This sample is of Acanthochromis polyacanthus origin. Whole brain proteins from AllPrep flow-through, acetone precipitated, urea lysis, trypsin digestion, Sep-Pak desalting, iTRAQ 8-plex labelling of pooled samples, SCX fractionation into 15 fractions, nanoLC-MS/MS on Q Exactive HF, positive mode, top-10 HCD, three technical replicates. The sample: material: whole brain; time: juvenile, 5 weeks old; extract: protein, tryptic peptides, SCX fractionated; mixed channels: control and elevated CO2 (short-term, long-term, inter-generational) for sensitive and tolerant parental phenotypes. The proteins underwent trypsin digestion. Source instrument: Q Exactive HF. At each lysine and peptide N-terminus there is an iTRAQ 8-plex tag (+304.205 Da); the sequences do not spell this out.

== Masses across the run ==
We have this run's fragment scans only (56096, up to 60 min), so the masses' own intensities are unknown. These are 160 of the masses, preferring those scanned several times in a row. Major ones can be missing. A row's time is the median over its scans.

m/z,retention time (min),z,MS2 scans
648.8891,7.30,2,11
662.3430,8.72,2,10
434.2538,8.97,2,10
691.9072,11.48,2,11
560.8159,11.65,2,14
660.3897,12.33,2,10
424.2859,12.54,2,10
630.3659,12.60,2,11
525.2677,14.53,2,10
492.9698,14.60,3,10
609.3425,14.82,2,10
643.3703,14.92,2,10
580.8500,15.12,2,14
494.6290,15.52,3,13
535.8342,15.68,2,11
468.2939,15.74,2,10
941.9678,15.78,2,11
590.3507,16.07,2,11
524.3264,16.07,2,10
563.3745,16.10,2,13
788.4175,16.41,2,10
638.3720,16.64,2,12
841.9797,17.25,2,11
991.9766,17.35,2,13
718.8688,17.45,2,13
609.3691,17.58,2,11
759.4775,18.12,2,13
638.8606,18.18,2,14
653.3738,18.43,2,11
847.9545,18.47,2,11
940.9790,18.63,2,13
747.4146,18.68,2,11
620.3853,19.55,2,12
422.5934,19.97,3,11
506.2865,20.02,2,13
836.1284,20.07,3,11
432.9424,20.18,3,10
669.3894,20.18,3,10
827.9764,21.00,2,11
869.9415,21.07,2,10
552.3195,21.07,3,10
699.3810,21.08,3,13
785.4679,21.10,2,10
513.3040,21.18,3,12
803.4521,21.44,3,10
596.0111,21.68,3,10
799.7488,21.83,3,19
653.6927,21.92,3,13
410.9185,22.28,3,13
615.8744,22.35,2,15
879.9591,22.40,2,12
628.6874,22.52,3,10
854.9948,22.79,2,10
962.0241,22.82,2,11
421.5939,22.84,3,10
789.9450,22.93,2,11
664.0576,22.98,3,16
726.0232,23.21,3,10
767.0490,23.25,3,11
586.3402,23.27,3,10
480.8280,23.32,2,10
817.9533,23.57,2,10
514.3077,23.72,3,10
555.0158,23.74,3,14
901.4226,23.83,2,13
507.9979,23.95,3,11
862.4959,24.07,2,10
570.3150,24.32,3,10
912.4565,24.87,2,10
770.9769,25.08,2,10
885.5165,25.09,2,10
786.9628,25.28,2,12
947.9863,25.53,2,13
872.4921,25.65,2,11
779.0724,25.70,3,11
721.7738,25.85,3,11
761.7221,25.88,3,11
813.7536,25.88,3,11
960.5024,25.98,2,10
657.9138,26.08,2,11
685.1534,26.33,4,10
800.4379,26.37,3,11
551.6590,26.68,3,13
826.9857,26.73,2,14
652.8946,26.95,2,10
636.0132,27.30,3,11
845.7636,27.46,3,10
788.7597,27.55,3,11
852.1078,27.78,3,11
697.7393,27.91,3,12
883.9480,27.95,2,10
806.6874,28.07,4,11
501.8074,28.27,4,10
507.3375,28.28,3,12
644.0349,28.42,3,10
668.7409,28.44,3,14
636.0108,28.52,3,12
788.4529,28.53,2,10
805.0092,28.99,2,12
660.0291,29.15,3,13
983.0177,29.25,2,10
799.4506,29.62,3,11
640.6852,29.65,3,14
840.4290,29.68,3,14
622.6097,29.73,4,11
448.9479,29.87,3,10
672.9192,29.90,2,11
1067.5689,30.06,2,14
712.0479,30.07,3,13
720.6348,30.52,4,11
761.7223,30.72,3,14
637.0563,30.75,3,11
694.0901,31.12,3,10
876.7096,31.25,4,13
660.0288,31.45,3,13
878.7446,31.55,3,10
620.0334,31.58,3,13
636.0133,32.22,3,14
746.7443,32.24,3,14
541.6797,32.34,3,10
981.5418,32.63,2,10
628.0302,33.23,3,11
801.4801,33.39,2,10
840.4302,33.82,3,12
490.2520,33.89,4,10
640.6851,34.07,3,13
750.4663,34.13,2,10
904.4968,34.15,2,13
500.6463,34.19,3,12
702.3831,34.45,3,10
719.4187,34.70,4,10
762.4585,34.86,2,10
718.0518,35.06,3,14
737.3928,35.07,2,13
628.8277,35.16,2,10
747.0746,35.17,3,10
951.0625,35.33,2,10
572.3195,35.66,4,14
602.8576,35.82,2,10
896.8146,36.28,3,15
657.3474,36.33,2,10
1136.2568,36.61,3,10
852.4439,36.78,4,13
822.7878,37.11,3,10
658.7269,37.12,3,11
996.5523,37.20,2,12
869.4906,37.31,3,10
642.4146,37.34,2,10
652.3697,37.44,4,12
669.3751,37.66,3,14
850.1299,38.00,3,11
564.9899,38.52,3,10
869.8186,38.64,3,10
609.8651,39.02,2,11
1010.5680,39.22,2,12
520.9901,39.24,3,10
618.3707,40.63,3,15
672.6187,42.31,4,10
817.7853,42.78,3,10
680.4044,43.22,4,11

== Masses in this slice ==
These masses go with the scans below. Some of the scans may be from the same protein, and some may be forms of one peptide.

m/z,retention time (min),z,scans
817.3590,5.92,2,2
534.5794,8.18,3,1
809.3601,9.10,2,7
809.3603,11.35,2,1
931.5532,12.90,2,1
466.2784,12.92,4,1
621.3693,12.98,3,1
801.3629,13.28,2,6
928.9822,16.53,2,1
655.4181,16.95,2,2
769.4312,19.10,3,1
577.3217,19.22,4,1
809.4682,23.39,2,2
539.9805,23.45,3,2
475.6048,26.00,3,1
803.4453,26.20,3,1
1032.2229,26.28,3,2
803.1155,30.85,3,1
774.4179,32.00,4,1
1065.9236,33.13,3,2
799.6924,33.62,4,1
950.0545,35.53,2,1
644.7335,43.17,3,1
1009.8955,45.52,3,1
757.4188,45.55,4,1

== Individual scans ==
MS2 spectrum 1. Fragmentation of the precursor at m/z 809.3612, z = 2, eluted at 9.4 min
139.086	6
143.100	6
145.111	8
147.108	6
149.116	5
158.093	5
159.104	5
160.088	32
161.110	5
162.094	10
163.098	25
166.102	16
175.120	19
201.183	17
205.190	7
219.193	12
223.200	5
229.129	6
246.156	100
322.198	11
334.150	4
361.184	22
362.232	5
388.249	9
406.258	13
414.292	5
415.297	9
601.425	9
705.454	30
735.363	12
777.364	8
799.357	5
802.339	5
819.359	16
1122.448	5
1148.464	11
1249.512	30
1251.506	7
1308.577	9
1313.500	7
Possible peptides:
1. TM[+15.9949]MDQNTDDAR | 55%
2. TMM[+15.9949]DQNTDDAR | 45%
Peak assignments, assuming the first:
  158.093 y1-17
  175.120 y1
  229.129 y2-17
  246.156 y2
  361.184 y3
  406.258 b1
  735.363 b4-64
  777.364 precursor-64^2+
  799.357 b4
  802.339 y7-17
  819.359 y7
  1148.464 y10-64

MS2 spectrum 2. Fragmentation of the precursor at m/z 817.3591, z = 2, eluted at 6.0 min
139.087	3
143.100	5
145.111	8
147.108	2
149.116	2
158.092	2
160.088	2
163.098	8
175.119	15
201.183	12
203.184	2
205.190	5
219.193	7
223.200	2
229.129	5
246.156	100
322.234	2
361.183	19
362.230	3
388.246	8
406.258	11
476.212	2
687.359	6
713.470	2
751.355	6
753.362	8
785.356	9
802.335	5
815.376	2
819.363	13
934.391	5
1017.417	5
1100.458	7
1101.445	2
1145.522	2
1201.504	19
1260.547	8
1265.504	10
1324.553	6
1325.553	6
Possible peptides:
1. TM[+15.9949]M[+15.9949]DQNTDDAR | 99%
Peak assignments:
  158.092 y1-17
  175.119 y1
  229.129 y2-17
  246.156 y2
  361.183 y3
  406.258 b1
  476.212 y4
  785.356 precursor-64^2+
  802.335 y7-17
  819.363 y7
  934.391 y8

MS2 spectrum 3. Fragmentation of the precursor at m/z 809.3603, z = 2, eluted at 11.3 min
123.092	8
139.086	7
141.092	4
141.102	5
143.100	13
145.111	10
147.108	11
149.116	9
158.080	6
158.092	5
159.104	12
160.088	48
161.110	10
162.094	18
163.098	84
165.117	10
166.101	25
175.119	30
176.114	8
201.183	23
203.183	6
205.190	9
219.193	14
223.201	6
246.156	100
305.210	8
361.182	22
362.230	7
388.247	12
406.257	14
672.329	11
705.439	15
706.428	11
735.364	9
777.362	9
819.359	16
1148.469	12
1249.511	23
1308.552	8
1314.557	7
Compared with scan 2, this peptide measures about 16.00 Da lighter. Shared peaks include scan 2's b1, y1, y2, y3 and y7.
Possible peptides:
1. TMM[+15.9949]DQNTDDAR | 60%
2. TM[+15.9949]MDQNTDDAR | 40%
Peak assignments, assuming the first:
  158.092 y1-17
  175.119 y1
  246.156 y2
  305.210 tag ion
  361.182 y3
  406.257 b1
  735.364 b4-64
  777.362 precursor-64^2+
  819.359 y7
  1148.469 y10-64

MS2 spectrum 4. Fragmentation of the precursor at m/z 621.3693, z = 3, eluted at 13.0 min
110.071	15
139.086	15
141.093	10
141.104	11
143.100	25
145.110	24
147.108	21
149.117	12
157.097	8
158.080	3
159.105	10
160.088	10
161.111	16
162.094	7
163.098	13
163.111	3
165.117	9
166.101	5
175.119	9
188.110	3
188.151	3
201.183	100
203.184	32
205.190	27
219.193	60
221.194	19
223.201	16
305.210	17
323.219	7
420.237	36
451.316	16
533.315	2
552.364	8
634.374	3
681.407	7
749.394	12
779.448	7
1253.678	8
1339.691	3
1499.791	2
Possible peptides:
1. DLTDKETK | 90%
Peak assignments:
  305.210 tag ion
  420.237 b1
  451.316 y1
  533.315 b2
  552.364 y2
  634.374 b3
  681.407 y3
  749.394 b4

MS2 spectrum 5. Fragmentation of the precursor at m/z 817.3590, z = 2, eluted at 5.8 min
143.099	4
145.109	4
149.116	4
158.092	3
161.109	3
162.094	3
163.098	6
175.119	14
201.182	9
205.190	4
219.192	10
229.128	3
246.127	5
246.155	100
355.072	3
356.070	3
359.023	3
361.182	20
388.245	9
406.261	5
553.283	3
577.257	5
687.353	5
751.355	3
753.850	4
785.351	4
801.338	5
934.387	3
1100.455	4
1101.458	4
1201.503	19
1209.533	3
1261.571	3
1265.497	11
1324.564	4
The same precursor as scan 2 and at about the same time. Shared peaks include scan 2's b1, y1, y2, y3 and y8.
Possible peptides:
1. TM[+15.9949]M[+15.9949]DQNTDDAR | 99%
Peak assignments:
  158.092 y1-17
  175.119 y1
  229.128 y2-17
  246.155 y2
  361.182 y3
  406.261 b1
  577.257 y5
  751.355 b4-64
  934.387 y8
  1209.533 b8-64
  1324.564 b9-64

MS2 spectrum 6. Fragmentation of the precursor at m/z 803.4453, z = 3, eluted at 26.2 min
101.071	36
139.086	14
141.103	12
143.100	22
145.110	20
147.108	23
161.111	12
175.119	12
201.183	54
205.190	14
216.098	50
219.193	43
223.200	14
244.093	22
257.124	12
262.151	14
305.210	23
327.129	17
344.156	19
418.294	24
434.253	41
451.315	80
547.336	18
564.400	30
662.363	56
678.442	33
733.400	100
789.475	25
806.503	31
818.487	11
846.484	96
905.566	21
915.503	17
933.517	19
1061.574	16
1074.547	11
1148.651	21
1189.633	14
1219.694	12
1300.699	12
Possible peptides:
1. EIDAISQQAN[+0.9840]GAVQNLK | 90%
Peak assignments:
  101.071 Imm-Q
  216.098 int SQ
  244.093 int AN[+0.9840]G
  257.124 int QQ
  305.210 tag ion
  344.156 int SQQ
  434.253 b1
  451.315 y1
  547.336 b2
  564.400 y2
  662.363 b3
  678.442 y3
  733.400 b4
  789.475 y4-17
  806.503 y4
  818.487 a5
  846.484 b5
  905.566 y5
  915.503 b6-18
  933.517 b6
  1061.574 b7
  1148.651 y8
  1189.633 b8
  1219.694 y9

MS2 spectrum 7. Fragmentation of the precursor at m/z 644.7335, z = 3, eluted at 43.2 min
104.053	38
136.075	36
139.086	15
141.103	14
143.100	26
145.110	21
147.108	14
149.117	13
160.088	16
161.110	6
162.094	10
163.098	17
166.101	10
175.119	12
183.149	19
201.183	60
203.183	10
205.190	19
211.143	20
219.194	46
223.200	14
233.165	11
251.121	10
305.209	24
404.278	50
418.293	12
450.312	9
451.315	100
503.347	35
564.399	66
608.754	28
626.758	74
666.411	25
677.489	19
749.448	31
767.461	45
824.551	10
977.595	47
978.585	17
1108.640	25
Possible peptides:
1. VVYTPLMFLIK | 99%
Peak assignments:
  104.053 Imm-M
  136.075 Imm-Y
  183.149 int PL-28
  211.143 int PL
  404.278 b1
  451.315 y1
  503.347 b2
  564.399 y2
  666.411 b3
  677.489 y3
  749.448 b4-18
  767.461 b4
  824.551 y4
  977.595 b6
  1108.640 b7

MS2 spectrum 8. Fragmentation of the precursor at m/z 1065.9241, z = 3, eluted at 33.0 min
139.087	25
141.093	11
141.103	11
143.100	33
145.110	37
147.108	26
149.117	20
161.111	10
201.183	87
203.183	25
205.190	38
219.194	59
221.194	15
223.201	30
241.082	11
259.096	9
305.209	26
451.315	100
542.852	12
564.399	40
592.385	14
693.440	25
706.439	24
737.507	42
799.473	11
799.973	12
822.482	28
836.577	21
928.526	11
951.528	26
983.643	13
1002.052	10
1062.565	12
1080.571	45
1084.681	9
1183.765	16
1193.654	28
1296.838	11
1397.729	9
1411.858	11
Possible peptides:
1. KVFTVLDADNSGFIEEEELK | 99%
Peak assignments:
  305.209 tag ion
  451.315 y1
  542.852 b4^2+
  564.399 y2
  592.385 b5^2+
  693.440 y3
  706.439 b7^2+
  737.507 b1
  799.473 b9^2+
  799.973 b9^2+ isotope
  822.482 y4
  836.577 b2
  928.526 b12^2+
  951.528 y5
  983.643 b3
  1002.052 b13^2+
  1062.565 y6-18
  1080.571 y6
  1084.681 b4
  1183.765 b5
  1193.654 y7
  1296.838 b6
  1397.729 y9
  1411.858 b7

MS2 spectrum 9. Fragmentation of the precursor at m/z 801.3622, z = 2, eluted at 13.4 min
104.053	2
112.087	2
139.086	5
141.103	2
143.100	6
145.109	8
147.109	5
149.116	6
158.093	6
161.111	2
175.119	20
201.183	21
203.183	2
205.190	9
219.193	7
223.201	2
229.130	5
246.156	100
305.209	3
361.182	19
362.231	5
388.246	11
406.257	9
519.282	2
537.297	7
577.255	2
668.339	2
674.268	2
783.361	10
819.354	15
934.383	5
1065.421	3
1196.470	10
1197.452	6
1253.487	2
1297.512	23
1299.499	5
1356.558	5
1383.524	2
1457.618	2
Against scan 5, this peptide measures about 31.99 Da lighter. Recurring here: that scan's b1, y1, y2, y3, y5 and y8.
Possible peptides:
1. TMMDQNTDDAR | 99%
Peak assignments:
  104.053 Imm-M
  112.087 Imm-R-17
  158.093 y1-17
  175.119 y1
  229.130 y2-17
  246.156 y2
  305.209 tag ion
  361.182 y3
  406.257 b1
  519.282 b2-18
  537.297 b2
  577.255 y5
  668.339 b3
  674.268 y6-17
  783.361 b4
  819.354 y7
  934.383 y8
  1065.421 y9
  1196.470 y10
  1356.558 b9

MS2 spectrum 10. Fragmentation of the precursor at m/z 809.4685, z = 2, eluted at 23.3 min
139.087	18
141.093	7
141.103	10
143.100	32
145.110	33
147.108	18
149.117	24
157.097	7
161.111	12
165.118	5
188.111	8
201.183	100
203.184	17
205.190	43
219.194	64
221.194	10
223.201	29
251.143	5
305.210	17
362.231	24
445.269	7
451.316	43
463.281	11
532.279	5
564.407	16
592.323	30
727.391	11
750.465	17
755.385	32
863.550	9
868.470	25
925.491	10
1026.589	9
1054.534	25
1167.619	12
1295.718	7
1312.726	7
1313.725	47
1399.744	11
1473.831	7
Possible peptides:
1. GTEYLGELK | 99%
Peak assignments:
  305.210 tag ion
  362.231 b1
  445.269 b2-18
  451.316 y1
  463.281 b2
  564.407 y2
  592.323 b3
  727.391 a4
  750.465 y4
  755.385 b4
  863.550 y5
  868.470 b5
  925.491 b6
  1054.534 b7
  1167.619 b8

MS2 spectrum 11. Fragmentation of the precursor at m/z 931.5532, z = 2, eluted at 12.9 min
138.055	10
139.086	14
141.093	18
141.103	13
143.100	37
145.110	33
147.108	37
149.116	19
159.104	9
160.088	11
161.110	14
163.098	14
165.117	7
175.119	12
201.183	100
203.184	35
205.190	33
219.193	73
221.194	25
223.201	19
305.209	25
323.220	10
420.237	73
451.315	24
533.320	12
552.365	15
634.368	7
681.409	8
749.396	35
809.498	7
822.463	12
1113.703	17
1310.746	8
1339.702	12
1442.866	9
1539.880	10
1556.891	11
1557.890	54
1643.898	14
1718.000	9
The same neutral mass as scan 4, at another charge and at about the same time. Recurring here: scan 4's b1, b2, b3, b4, y1, y2 and y3.
Possible peptides:
1. DLTDKETK | 99%
Peak assignments:
  305.209 tag ion
  420.237 b1
  451.315 y1
  533.320 b2
  552.365 y2
  634.368 b3
  681.409 y3
  749.396 b4
  1113.703 y4
  1310.746 b6
  1442.866 y7

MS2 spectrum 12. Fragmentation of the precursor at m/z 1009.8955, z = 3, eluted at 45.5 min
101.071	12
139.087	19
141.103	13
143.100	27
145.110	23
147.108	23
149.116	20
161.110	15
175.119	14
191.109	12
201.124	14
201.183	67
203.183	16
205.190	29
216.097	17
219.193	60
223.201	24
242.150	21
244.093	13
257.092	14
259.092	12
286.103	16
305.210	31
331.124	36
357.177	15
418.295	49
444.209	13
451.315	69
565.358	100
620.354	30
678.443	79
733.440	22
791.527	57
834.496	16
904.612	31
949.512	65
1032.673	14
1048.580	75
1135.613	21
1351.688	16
Possible peptides:
1. LSDLTDVSTDSLSQDLQLLINK isolated at M+1 | 98%
Peak assignments:
  101.071 Imm-Q
  201.124 int SL
  216.097 int SQ
  242.150 int LQ
  244.093 int QD
  305.210 tag ion
  331.124 int SQD
  357.177 int QDL
  418.295 b1
  444.209 int LSQD
  451.315 y1
  565.358 y2
  620.354 b3
  678.443 y3
  733.440 b4
  791.527 y4
  904.612 y5
  949.512 b6
  1032.673 y6
  1048.580 b7
  1135.613 b8
  1351.688 b10

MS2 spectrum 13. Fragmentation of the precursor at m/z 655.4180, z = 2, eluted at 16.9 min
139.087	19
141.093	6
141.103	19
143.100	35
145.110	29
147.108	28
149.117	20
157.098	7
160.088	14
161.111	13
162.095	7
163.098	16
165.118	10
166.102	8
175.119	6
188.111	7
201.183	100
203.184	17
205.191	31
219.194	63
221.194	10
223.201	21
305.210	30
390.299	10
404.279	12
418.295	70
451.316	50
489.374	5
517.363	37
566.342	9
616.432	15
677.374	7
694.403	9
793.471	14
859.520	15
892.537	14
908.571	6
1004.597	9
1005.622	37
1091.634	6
Possible peptides: none found

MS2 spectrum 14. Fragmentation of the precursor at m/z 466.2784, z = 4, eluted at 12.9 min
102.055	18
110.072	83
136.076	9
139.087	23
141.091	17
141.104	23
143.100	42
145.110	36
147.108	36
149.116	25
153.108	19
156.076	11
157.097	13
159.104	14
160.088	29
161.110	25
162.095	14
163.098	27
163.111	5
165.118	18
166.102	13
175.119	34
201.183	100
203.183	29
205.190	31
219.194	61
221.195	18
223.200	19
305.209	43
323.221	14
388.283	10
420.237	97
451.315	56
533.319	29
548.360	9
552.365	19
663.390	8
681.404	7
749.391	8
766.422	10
Same neutral mass as scan 4, in a different charge state and at about the same time. Shared peaks include that scan's b1, b2, b4, y1, y2 and y3.
Possible peptides:
1. DLTDKETK | 99%
Peak assignments:
  102.055 Imm-E
  305.209 tag ion
  420.237 b1
  451.315 y1
  533.319 b2
  552.365 y2
  663.390 y3-18
  681.404 y3
  749.391 b4

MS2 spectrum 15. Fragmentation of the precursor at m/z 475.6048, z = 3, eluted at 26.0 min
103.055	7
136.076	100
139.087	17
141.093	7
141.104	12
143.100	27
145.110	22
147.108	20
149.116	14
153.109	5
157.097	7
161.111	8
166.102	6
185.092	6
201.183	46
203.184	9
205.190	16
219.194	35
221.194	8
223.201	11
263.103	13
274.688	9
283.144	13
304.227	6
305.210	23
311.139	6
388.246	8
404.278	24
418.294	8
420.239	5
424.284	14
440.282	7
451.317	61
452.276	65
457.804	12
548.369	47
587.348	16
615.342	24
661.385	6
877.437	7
Possible peptides: none found

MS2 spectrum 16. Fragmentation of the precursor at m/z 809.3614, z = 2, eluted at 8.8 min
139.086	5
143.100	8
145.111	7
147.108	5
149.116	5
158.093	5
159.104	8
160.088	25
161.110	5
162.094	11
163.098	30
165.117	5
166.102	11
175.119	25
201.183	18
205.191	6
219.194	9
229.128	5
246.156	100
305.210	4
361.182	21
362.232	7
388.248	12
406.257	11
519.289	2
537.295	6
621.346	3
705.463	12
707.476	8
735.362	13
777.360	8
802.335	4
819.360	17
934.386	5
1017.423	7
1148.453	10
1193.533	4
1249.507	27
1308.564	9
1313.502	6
Relative to scan 5, the neutral mass is about 16.00 Da lighter. Recurring here: that scan's b1, y1, y2, y3 and y8.
Possible peptides:
1. TMM[+15.9949]DQNTDDAR | 95%
Peak assignments:
  158.093 y1-17
  175.119 y1
  229.128 y2-17
  246.156 y2
  305.210 tag ion
  361.182 y3
  406.257 b1
  519.289 b2-18
  537.295 b2
  735.362 b4-64
  777.360 precursor-64^2+
  802.335 y7-17
  819.360 y7
  934.386 y8
  1017.423 y9-64
  1193.533 b8-64
  1308.564 b9-64

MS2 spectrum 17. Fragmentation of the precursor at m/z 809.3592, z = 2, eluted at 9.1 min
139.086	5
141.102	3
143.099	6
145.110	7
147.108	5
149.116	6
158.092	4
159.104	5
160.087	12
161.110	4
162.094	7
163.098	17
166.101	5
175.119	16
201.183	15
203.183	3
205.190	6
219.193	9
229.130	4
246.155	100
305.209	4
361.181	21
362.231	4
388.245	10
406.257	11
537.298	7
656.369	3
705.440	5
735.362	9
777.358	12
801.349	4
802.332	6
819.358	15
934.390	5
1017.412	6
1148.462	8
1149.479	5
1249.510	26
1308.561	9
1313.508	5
Same precursor as scan 16 and at about the same time. Shared peaks include scan 16's b1, b2, y1, y2, y3, y7 and y8.
Possible peptides:
1. TMM[+15.9949]DQNTDDAR | 95%
2. TM[+15.9949]MDQNTDDAR | 5%
Peak assignments, assuming the first:
  158.092 y1-17
  175.119 y1
  229.130 y2-17
  246.155 y2
  361.181 y3
  406.257 b1
  537.298 b2
  735.362 b4-64
  777.358 precursor-64^2+
  801.349 y7-18
  802.332 y7-17
  819.358 y7
  934.390 y8
  1148.462 y10-64
  1308.561 b9-64

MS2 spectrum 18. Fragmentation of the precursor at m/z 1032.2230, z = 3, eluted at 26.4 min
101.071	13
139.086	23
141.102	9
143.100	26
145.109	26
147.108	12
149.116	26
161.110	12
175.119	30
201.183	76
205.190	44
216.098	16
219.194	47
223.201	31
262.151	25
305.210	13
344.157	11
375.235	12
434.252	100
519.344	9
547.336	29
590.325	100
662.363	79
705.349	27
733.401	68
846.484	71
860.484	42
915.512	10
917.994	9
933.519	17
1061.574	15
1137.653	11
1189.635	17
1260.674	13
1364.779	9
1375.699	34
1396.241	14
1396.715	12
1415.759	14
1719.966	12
Relative to scan 6, this peptide measures about 686.33 Da heavier. The peaks in common include that scan's b1, b2, b3, b4, b5, b6, b7 and b8. Moved by the same mass: that scan's y1 to 1137.653 (y7 here), y3 to 1364.779 (y9 here).
Possible peptides:
1. EIDAISQQAN[+0.9840]GAVQNLKDSQISR | 99%
Peak assignments:
  101.071 Imm-Q
  175.119 y1
  216.098 int SQ
  262.151 y2
  305.210 tag ion
  344.157 int SQQ
  375.235 y3
  434.252 b1
  519.344 a2
  547.336 b2
  590.325 y5
  662.363 b3
  705.349 y6
  733.401 b4
  846.484 b5
  860.484 y13^2+
  915.512 b6-18
  917.994 y14^2+
  933.519 b6
  1061.574 b7
  1137.653 y7
  1189.635 b8
  1260.674 b9
  1364.779 y9
  1375.699 b10
  1719.966 y13

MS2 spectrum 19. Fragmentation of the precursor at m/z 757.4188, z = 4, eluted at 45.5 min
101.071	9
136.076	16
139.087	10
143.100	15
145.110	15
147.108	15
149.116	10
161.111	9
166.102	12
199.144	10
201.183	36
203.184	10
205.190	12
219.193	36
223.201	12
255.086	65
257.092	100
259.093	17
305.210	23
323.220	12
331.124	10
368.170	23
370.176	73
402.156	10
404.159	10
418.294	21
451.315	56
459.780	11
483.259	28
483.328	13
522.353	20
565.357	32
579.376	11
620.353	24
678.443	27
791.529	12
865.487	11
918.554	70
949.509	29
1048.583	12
Possible peptides:
1. LSDLTDVSTDSLSQDLQLLINK | 90%
Peak assignments:
  101.071 Imm-Q
  305.210 tag ion
  331.124 int SQD
  418.294 b1
  451.315 y1
  565.357 y2
  620.353 b3
  678.443 y3
  791.529 y4
  949.509 b6
  1048.583 b7

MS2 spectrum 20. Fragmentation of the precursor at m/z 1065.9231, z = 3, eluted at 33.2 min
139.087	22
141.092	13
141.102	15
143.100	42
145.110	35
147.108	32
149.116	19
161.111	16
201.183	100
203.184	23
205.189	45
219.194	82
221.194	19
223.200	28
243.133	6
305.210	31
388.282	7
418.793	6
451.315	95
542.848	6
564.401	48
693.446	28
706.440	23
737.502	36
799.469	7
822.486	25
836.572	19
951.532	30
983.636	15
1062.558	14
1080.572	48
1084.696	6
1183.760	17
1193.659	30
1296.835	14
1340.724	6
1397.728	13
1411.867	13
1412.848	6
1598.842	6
The same precursor as scan 8 and at about the same time. Recurring here: scan 8's y1, y2, y3, y4, y5, y6, y7 and y9.
Possible peptides:
1. KVFTVLDADNSGFIEEEELK | 99%
Peak assignments:
  243.133 int IE
  305.210 tag ion
  418.793 b2^2+
  451.315 y1
  542.848 b4^2+
  564.401 y2
  693.446 y3
  706.440 b7^2+
  737.502 b1
  799.469 b9^2+
  822.486 y4
  836.572 b2
  951.532 y5
  983.636 b3
  1062.558 y6-18
  1080.572 y6
  1084.696 b4
  1183.760 b5
  1193.659 y7
  1296.835 b6
  1340.724 y8
  1397.728 y9
  1411.867 b7
  1598.842 y11

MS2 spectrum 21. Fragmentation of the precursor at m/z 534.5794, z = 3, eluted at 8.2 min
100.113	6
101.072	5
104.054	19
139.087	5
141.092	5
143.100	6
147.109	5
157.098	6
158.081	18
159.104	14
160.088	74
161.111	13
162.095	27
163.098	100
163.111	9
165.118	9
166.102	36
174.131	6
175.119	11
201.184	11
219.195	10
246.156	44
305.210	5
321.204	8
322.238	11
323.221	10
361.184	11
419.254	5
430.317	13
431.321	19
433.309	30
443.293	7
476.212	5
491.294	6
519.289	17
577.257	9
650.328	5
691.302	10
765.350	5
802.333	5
Same neutral mass as scan 9, in a different charge state, but 5 min earlier. Recurring here: scan 9's y1, y2, y3 and y5.
Possible peptides:
1. TMMDQNTDDAR | 99%
Peak assignments:
  101.072 Imm-Q
  104.054 Imm-M
  175.119 y1
  246.156 y2
  305.210 tag ion
  361.184 y3
  476.212 y4
  519.289 b2-18
  577.257 y5
  650.328 b3-18
  691.302 y6
  802.333 y7-17

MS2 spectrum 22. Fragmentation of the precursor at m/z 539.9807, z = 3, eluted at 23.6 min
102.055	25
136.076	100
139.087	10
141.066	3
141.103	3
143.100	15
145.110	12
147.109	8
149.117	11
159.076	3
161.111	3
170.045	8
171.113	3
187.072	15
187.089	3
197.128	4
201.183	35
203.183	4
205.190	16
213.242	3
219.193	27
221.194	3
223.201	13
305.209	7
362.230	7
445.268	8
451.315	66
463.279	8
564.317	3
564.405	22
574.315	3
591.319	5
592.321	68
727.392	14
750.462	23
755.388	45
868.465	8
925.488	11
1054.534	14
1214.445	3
Same neutral mass as scan 10, at another charge and at about the same time. The peaks in common include that scan's b3, b4, b5, b6, b7, y1, y2 and y4.
Possible peptides:
1. GTEYLGELK | 99%
Peak assignments:
  102.055 Imm-E
  136.076 Imm-Y
  159.076 int GE-28
  171.113 int LG
  187.072 int GE
  305.209 tag ion
  362.230 b1
  445.268 b2-18
  451.315 y1
  463.279 b2
  564.405 y2
  574.315 b3-18
  592.321 b3
  727.392 a4
  750.462 y4
  755.388 b4
  868.465 b5
  925.488 b6
  1054.534 b7

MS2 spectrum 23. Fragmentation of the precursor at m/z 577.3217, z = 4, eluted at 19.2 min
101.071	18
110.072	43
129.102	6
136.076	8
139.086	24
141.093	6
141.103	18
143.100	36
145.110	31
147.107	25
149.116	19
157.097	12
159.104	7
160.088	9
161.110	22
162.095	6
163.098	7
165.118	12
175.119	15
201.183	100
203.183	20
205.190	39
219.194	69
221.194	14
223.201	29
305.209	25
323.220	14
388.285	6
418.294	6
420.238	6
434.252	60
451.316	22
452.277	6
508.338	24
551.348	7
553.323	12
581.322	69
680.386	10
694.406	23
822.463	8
Possible peptides:
1. EFLQAADKDGDGK | 99%
Peak assignments:
  101.071 Imm-Q
  305.209 tag ion
  434.252 b1
  451.316 y1
  508.338 y2
  553.323 a2
  581.322 b2
  680.386 y4
  694.406 b3
  822.463 b4

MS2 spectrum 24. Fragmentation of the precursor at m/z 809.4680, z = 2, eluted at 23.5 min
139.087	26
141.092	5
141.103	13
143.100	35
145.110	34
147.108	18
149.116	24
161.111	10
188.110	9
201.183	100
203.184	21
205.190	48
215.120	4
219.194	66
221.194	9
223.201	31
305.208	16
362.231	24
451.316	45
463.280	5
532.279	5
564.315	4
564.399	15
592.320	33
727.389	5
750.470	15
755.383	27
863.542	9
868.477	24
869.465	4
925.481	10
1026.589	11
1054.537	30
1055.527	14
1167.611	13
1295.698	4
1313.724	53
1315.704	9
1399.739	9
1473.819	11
Same precursor as scan 10 and at about the same time. Shared peaks include scan 10's b5, b6, b7, b8, y1, y2, y4 and y5.
Possible peptides:
1. GTEYLGELK | 99%
Peak assignments:
  305.208 tag ion
  362.231 b1
  451.316 y1
  463.280 b2
  564.399 y2
  592.320 b3
  727.389 a4
  750.470 y4
  755.383 b4
  863.542 y5
  868.477 b5
  925.481 b6
  1026.589 y6
  1054.537 b7
  1167.611 b8

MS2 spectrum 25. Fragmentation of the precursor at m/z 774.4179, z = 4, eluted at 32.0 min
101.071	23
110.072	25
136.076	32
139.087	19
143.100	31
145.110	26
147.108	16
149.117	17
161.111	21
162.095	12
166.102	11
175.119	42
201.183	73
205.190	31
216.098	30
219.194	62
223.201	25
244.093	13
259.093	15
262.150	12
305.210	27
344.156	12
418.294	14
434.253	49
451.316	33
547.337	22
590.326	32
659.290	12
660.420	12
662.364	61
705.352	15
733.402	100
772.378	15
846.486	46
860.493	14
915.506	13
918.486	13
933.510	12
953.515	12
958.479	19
The same neutral mass as scan 18, at another charge, but 6 min later. Recurring here: that scan's b3, b4, b5, b6, y1, y2, y5 and y6.
Possible peptides:
1. EIDAISQQAN[+0.9840]GAVQNLKDSQISR | 85%
2. anything else | 15%
Peak assignments:
  101.071 Imm-Q
  175.119 y1
  216.098 int SQ
  244.093 int AN[+0.9840]G
  262.150 y2
  305.210 tag ion
  344.156 int SQQ
  434.253 b1
  547.337 b2
  590.326 y5
  662.364 b3
  705.352 y6
  733.402 b4
  846.486 b5
  915.506 b6-18
  933.510 b6
  953.515 y15^2+

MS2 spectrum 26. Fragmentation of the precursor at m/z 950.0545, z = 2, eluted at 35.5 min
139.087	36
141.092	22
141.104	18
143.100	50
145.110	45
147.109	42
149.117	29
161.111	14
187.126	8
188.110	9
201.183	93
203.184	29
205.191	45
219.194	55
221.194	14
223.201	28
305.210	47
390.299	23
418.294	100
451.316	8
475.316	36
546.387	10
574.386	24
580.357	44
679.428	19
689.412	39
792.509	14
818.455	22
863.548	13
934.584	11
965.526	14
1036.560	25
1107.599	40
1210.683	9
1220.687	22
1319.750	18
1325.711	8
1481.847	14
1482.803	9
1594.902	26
Possible peptides:
1. IGVDEFAALVKE | 99%
Peak assignments:
  305.210 tag ion
  390.299 a1
  418.294 b1
  475.316 b2
  546.387 a3
  574.386 b3
  580.357 y2
  679.428 y3
  689.412 b4
  792.509 y4
  818.455 b5
  863.548 y5
  934.584 y6
  965.526 b6
  1036.560 b7
  1107.599 b8
  1210.683 y8
  1220.687 b9
  1319.750 b10
  1325.711 y9

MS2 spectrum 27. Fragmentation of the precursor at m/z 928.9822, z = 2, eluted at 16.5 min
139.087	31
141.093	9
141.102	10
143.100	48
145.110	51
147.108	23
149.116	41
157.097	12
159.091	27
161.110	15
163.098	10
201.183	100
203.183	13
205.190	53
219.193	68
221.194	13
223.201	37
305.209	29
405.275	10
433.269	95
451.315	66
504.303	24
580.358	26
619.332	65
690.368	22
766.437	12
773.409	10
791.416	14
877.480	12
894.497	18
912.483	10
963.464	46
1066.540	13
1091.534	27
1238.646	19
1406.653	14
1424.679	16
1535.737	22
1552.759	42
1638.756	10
Possible peptides:
1. QADATGDQWEK | 99%
Peak assignments:
  159.091 Imm-W
  305.209 tag ion
  405.275 a1
  433.269 b1
  451.315 y1
  504.303 b2
  580.358 y2
  619.332 b3
  690.368 b4
  766.437 y3
  773.409 b5-18
  791.416 b5
  894.497 y4
  963.464 b7
  1066.540 y6
  1091.534 b8
  1406.653 b10
  1424.679 y10

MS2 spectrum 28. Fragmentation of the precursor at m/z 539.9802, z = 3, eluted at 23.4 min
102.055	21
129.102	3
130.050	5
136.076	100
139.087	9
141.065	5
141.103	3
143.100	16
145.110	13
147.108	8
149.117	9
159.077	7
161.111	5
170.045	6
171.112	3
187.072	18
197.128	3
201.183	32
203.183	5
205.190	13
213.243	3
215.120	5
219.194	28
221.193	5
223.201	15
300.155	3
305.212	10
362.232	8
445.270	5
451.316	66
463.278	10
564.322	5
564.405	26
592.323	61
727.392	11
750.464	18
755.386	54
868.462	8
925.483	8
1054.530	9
Same precursor as scan 22 and at about the same time. The peaks in common include scan 22's b3, b4, b5, b6, b7, y1, y2 and y4.
Possible peptides:
1. GTEYLGELK | 99%
Peak assignments:
  102.055 Imm-E
  136.076 Imm-Y
  159.077 int GE-28
  171.112 int LG
  187.072 int GE
  300.155 int LGE
  305.212 tag ion
  362.232 b1
  445.270 b2-18
  451.316 y1
  463.278 b2
  564.322 a3
  564.405 y2
  592.323 b3
  727.392 a4
  750.464 y4
  755.386 b4
  868.462 b5
  925.483 b6
  1054.530 b7

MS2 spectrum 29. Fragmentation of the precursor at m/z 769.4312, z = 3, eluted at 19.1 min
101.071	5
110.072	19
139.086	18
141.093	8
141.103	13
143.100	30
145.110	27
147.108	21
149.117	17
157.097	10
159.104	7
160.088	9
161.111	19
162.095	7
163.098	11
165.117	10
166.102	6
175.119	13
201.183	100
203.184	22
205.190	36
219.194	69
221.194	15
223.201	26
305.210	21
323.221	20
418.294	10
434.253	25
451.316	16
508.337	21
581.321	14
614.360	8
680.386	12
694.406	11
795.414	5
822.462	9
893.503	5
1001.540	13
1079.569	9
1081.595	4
The same neutral mass as scan 23, at another charge and at about the same time. Recurring here: scan 23's b1, b2, b3, b4, y1, y2 and y4.
Possible peptides:
1. EFLQAADKDGDGK | 99%
Peak assignments:
  101.071 Imm-Q
  305.210 tag ion
  434.253 b1
  451.316 y1
  508.337 y2
  581.321 b2
  614.360 y6^2+
  680.386 y4
  694.406 b3
  795.414 y5
  822.462 b4
  893.503 b5
  1079.569 b7

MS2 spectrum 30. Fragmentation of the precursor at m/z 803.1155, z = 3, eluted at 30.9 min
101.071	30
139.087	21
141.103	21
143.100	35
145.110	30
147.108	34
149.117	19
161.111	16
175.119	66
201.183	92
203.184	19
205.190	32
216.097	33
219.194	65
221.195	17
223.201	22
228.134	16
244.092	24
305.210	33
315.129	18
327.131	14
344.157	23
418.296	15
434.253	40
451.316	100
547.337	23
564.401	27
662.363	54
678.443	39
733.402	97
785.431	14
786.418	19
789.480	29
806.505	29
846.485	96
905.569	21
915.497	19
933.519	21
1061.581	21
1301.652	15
Against scan 6, the neutral mass is about 0.99 Da lighter. The peaks in common include scan 6's b5, b6, b7, y1, y2, y3, y4 and y5.
Possible peptides:
1. EIDAISQQANGAVQNLK | 99%
Peak assignments:
  101.071 Imm-Q
  216.097 int SQ
  228.134 int VQ
  305.210 tag ion
  344.157 int SQQ
  434.253 b1
  451.316 y1
  547.337 b2
  564.401 y2
  662.363 b3
  678.443 y3
  733.402 b4
  789.480 y4-17
  806.505 y4
  846.485 b5
  905.569 y5
  915.497 b6-18
  933.519 b6
  1061.581 b7

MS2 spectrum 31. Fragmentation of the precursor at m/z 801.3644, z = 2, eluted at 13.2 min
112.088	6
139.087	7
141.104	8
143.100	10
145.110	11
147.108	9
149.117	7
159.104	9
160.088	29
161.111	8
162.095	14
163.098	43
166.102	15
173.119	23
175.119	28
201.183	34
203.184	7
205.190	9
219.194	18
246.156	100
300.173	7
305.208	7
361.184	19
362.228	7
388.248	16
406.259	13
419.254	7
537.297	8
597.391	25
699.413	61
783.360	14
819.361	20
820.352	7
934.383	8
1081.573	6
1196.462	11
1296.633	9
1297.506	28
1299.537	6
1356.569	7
Same neutral mass as scan 21, in a different charge state, but 5 min later. The peaks in common include that scan's y1, y2 and y3.
Possible peptides:
1. TMMDQNTDDAR | 99%
Peak assignments:
  112.088 Imm-R-17
  175.119 y1
  246.156 y2
  361.184 y3
  406.259 b1
  537.297 b2
  783.360 b4
  819.361 y7
  934.383 y8
  1196.462 y10
  1356.569 b9

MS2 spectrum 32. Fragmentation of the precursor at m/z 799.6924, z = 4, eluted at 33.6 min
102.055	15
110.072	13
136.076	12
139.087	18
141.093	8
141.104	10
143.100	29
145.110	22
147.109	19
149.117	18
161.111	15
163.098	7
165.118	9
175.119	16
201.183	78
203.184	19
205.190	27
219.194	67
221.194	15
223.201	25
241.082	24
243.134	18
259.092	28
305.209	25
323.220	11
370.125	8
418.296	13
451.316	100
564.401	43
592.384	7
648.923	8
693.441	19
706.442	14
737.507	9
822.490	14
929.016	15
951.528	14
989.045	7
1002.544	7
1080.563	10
The same neutral mass as scan 20, in a different charge state and at about the same time. Shared peaks include scan 20's b1, b7^2+, y1, y2, y3, y4, y5 and y6.
Possible peptides:
1. KVFTVLDADNSGFIEEEELK | 99%
Peak assignments:
  102.055 Imm-E
  305.209 tag ion
  451.316 y1
  564.401 y2
  592.384 b5^2+
  648.923 b6^2+
  693.441 y3
  706.442 b7^2+
  737.507 b1
  822.490 y4
  951.528 y5
  1080.563 y6

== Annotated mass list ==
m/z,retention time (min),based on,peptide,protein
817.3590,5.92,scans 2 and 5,TM[+15.9949]M[+15.9949]DQNTDDAR,Apolipoprotein Eb (A0A3Q1F5C2)
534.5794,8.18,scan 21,TMMDQNTDDAR,Apolipoprotein Eb (A0A3Q1F5C2)
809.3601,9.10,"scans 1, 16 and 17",TMM[+15.9949]DQNTDDAR,Apolipoprotein Eb (A0A3Q1F5C2)
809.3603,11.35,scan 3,TMM[+15.9949]DQNTDDAR (site uncertain),Apolipoprotein Eb (A0A3Q1F5C2)
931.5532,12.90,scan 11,DLTDKETK,Parvalbumin (A0A3Q1EBK5)
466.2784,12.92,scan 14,DLTDKETK,Parvalbumin (A0A3Q1EBK5)
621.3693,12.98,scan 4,DLTDKETK,Parvalbumin (A0A3Q1EBK5)
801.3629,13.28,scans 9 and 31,TMMDQNTDDAR,Apolipoprotein Eb (A0A3Q1F5C2)
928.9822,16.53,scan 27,QADATGDQWEK,Apolipoprotein Eb (A0A3Q1F5C2)
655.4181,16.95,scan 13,unknown,-
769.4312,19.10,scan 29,EFLQAADKDGDGK,Parvalbumin (A0A3Q1EBK5)
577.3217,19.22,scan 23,EFLQAADKDGDGK,Parvalbumin (A0A3Q1EBK5)
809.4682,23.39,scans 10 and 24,GTEYLGELK,Apolipoprotein Eb (A0A3Q1F5C2)
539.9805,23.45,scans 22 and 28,GTEYLGELK,Apolipoprotein Eb (A0A3Q1F5C2)
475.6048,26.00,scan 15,unknown,-
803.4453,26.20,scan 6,EIDAISQQAN[+0.9840]GAVQNLK,Apolipoprotein Eb (A0A3Q1F5C2)
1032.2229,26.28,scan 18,EIDAISQQAN[+0.9840]GAVQNLKDSQISR,Apolipoprotein Eb (A0A3Q1F5C2)
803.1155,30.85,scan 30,EIDAISQQANGAVQNLK,Apolipoprotein Eb (A0A3Q1F5C2)
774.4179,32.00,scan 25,EIDAISQQAN[+0.9840]GAVQNLKDSQISR,Apolipoprotein Eb (A0A3Q1F5C2)
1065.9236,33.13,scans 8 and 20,KVFTVLDADNSGFIEEEELK,Parvalbumin (A0A3Q1EBK5)
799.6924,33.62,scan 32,KVFTVLDADNSGFIEEEELK,Parvalbumin (A0A3Q1EBK5)
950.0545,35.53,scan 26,IGVDEFAALVKE,Parvalbumin (A0A3Q1EBK5)
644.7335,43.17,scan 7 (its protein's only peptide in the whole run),VVYTPLMFLIK,Retinol dehydrogenase 13-like (A0A3Q1G8M4) (rests on one peptide)
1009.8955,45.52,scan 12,LSDLTDVSTDSLSQDLQLLINK isolated at M+1,Apolipoprotein Eb (A0A3Q1F5C2)
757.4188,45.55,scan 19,LSDLTDVSTDSLSQDLQLLINK,Apolipoprotein Eb (A0A3Q1F5C2)

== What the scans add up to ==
- Scans 1, 2, 3, 5, 6, 9, 10, 12, 16, 17, 18, 19, 21, 22, 24, 25, 27, 28, 30 and 31: 6 peptides of Apolipoprotein Eb (A0A3Q1F5C2). These scans cover residues 23-33, 41-63, 83-104 and 116-135 of its 268 residues.
- Scans 4, 8, 11, 14, 20, 23, 26, 29 and 32: 4 peptides of Parvalbumin (A0A3Q1EBK5). These scans cover residues 46-65 and 77-109 of its 109 residues.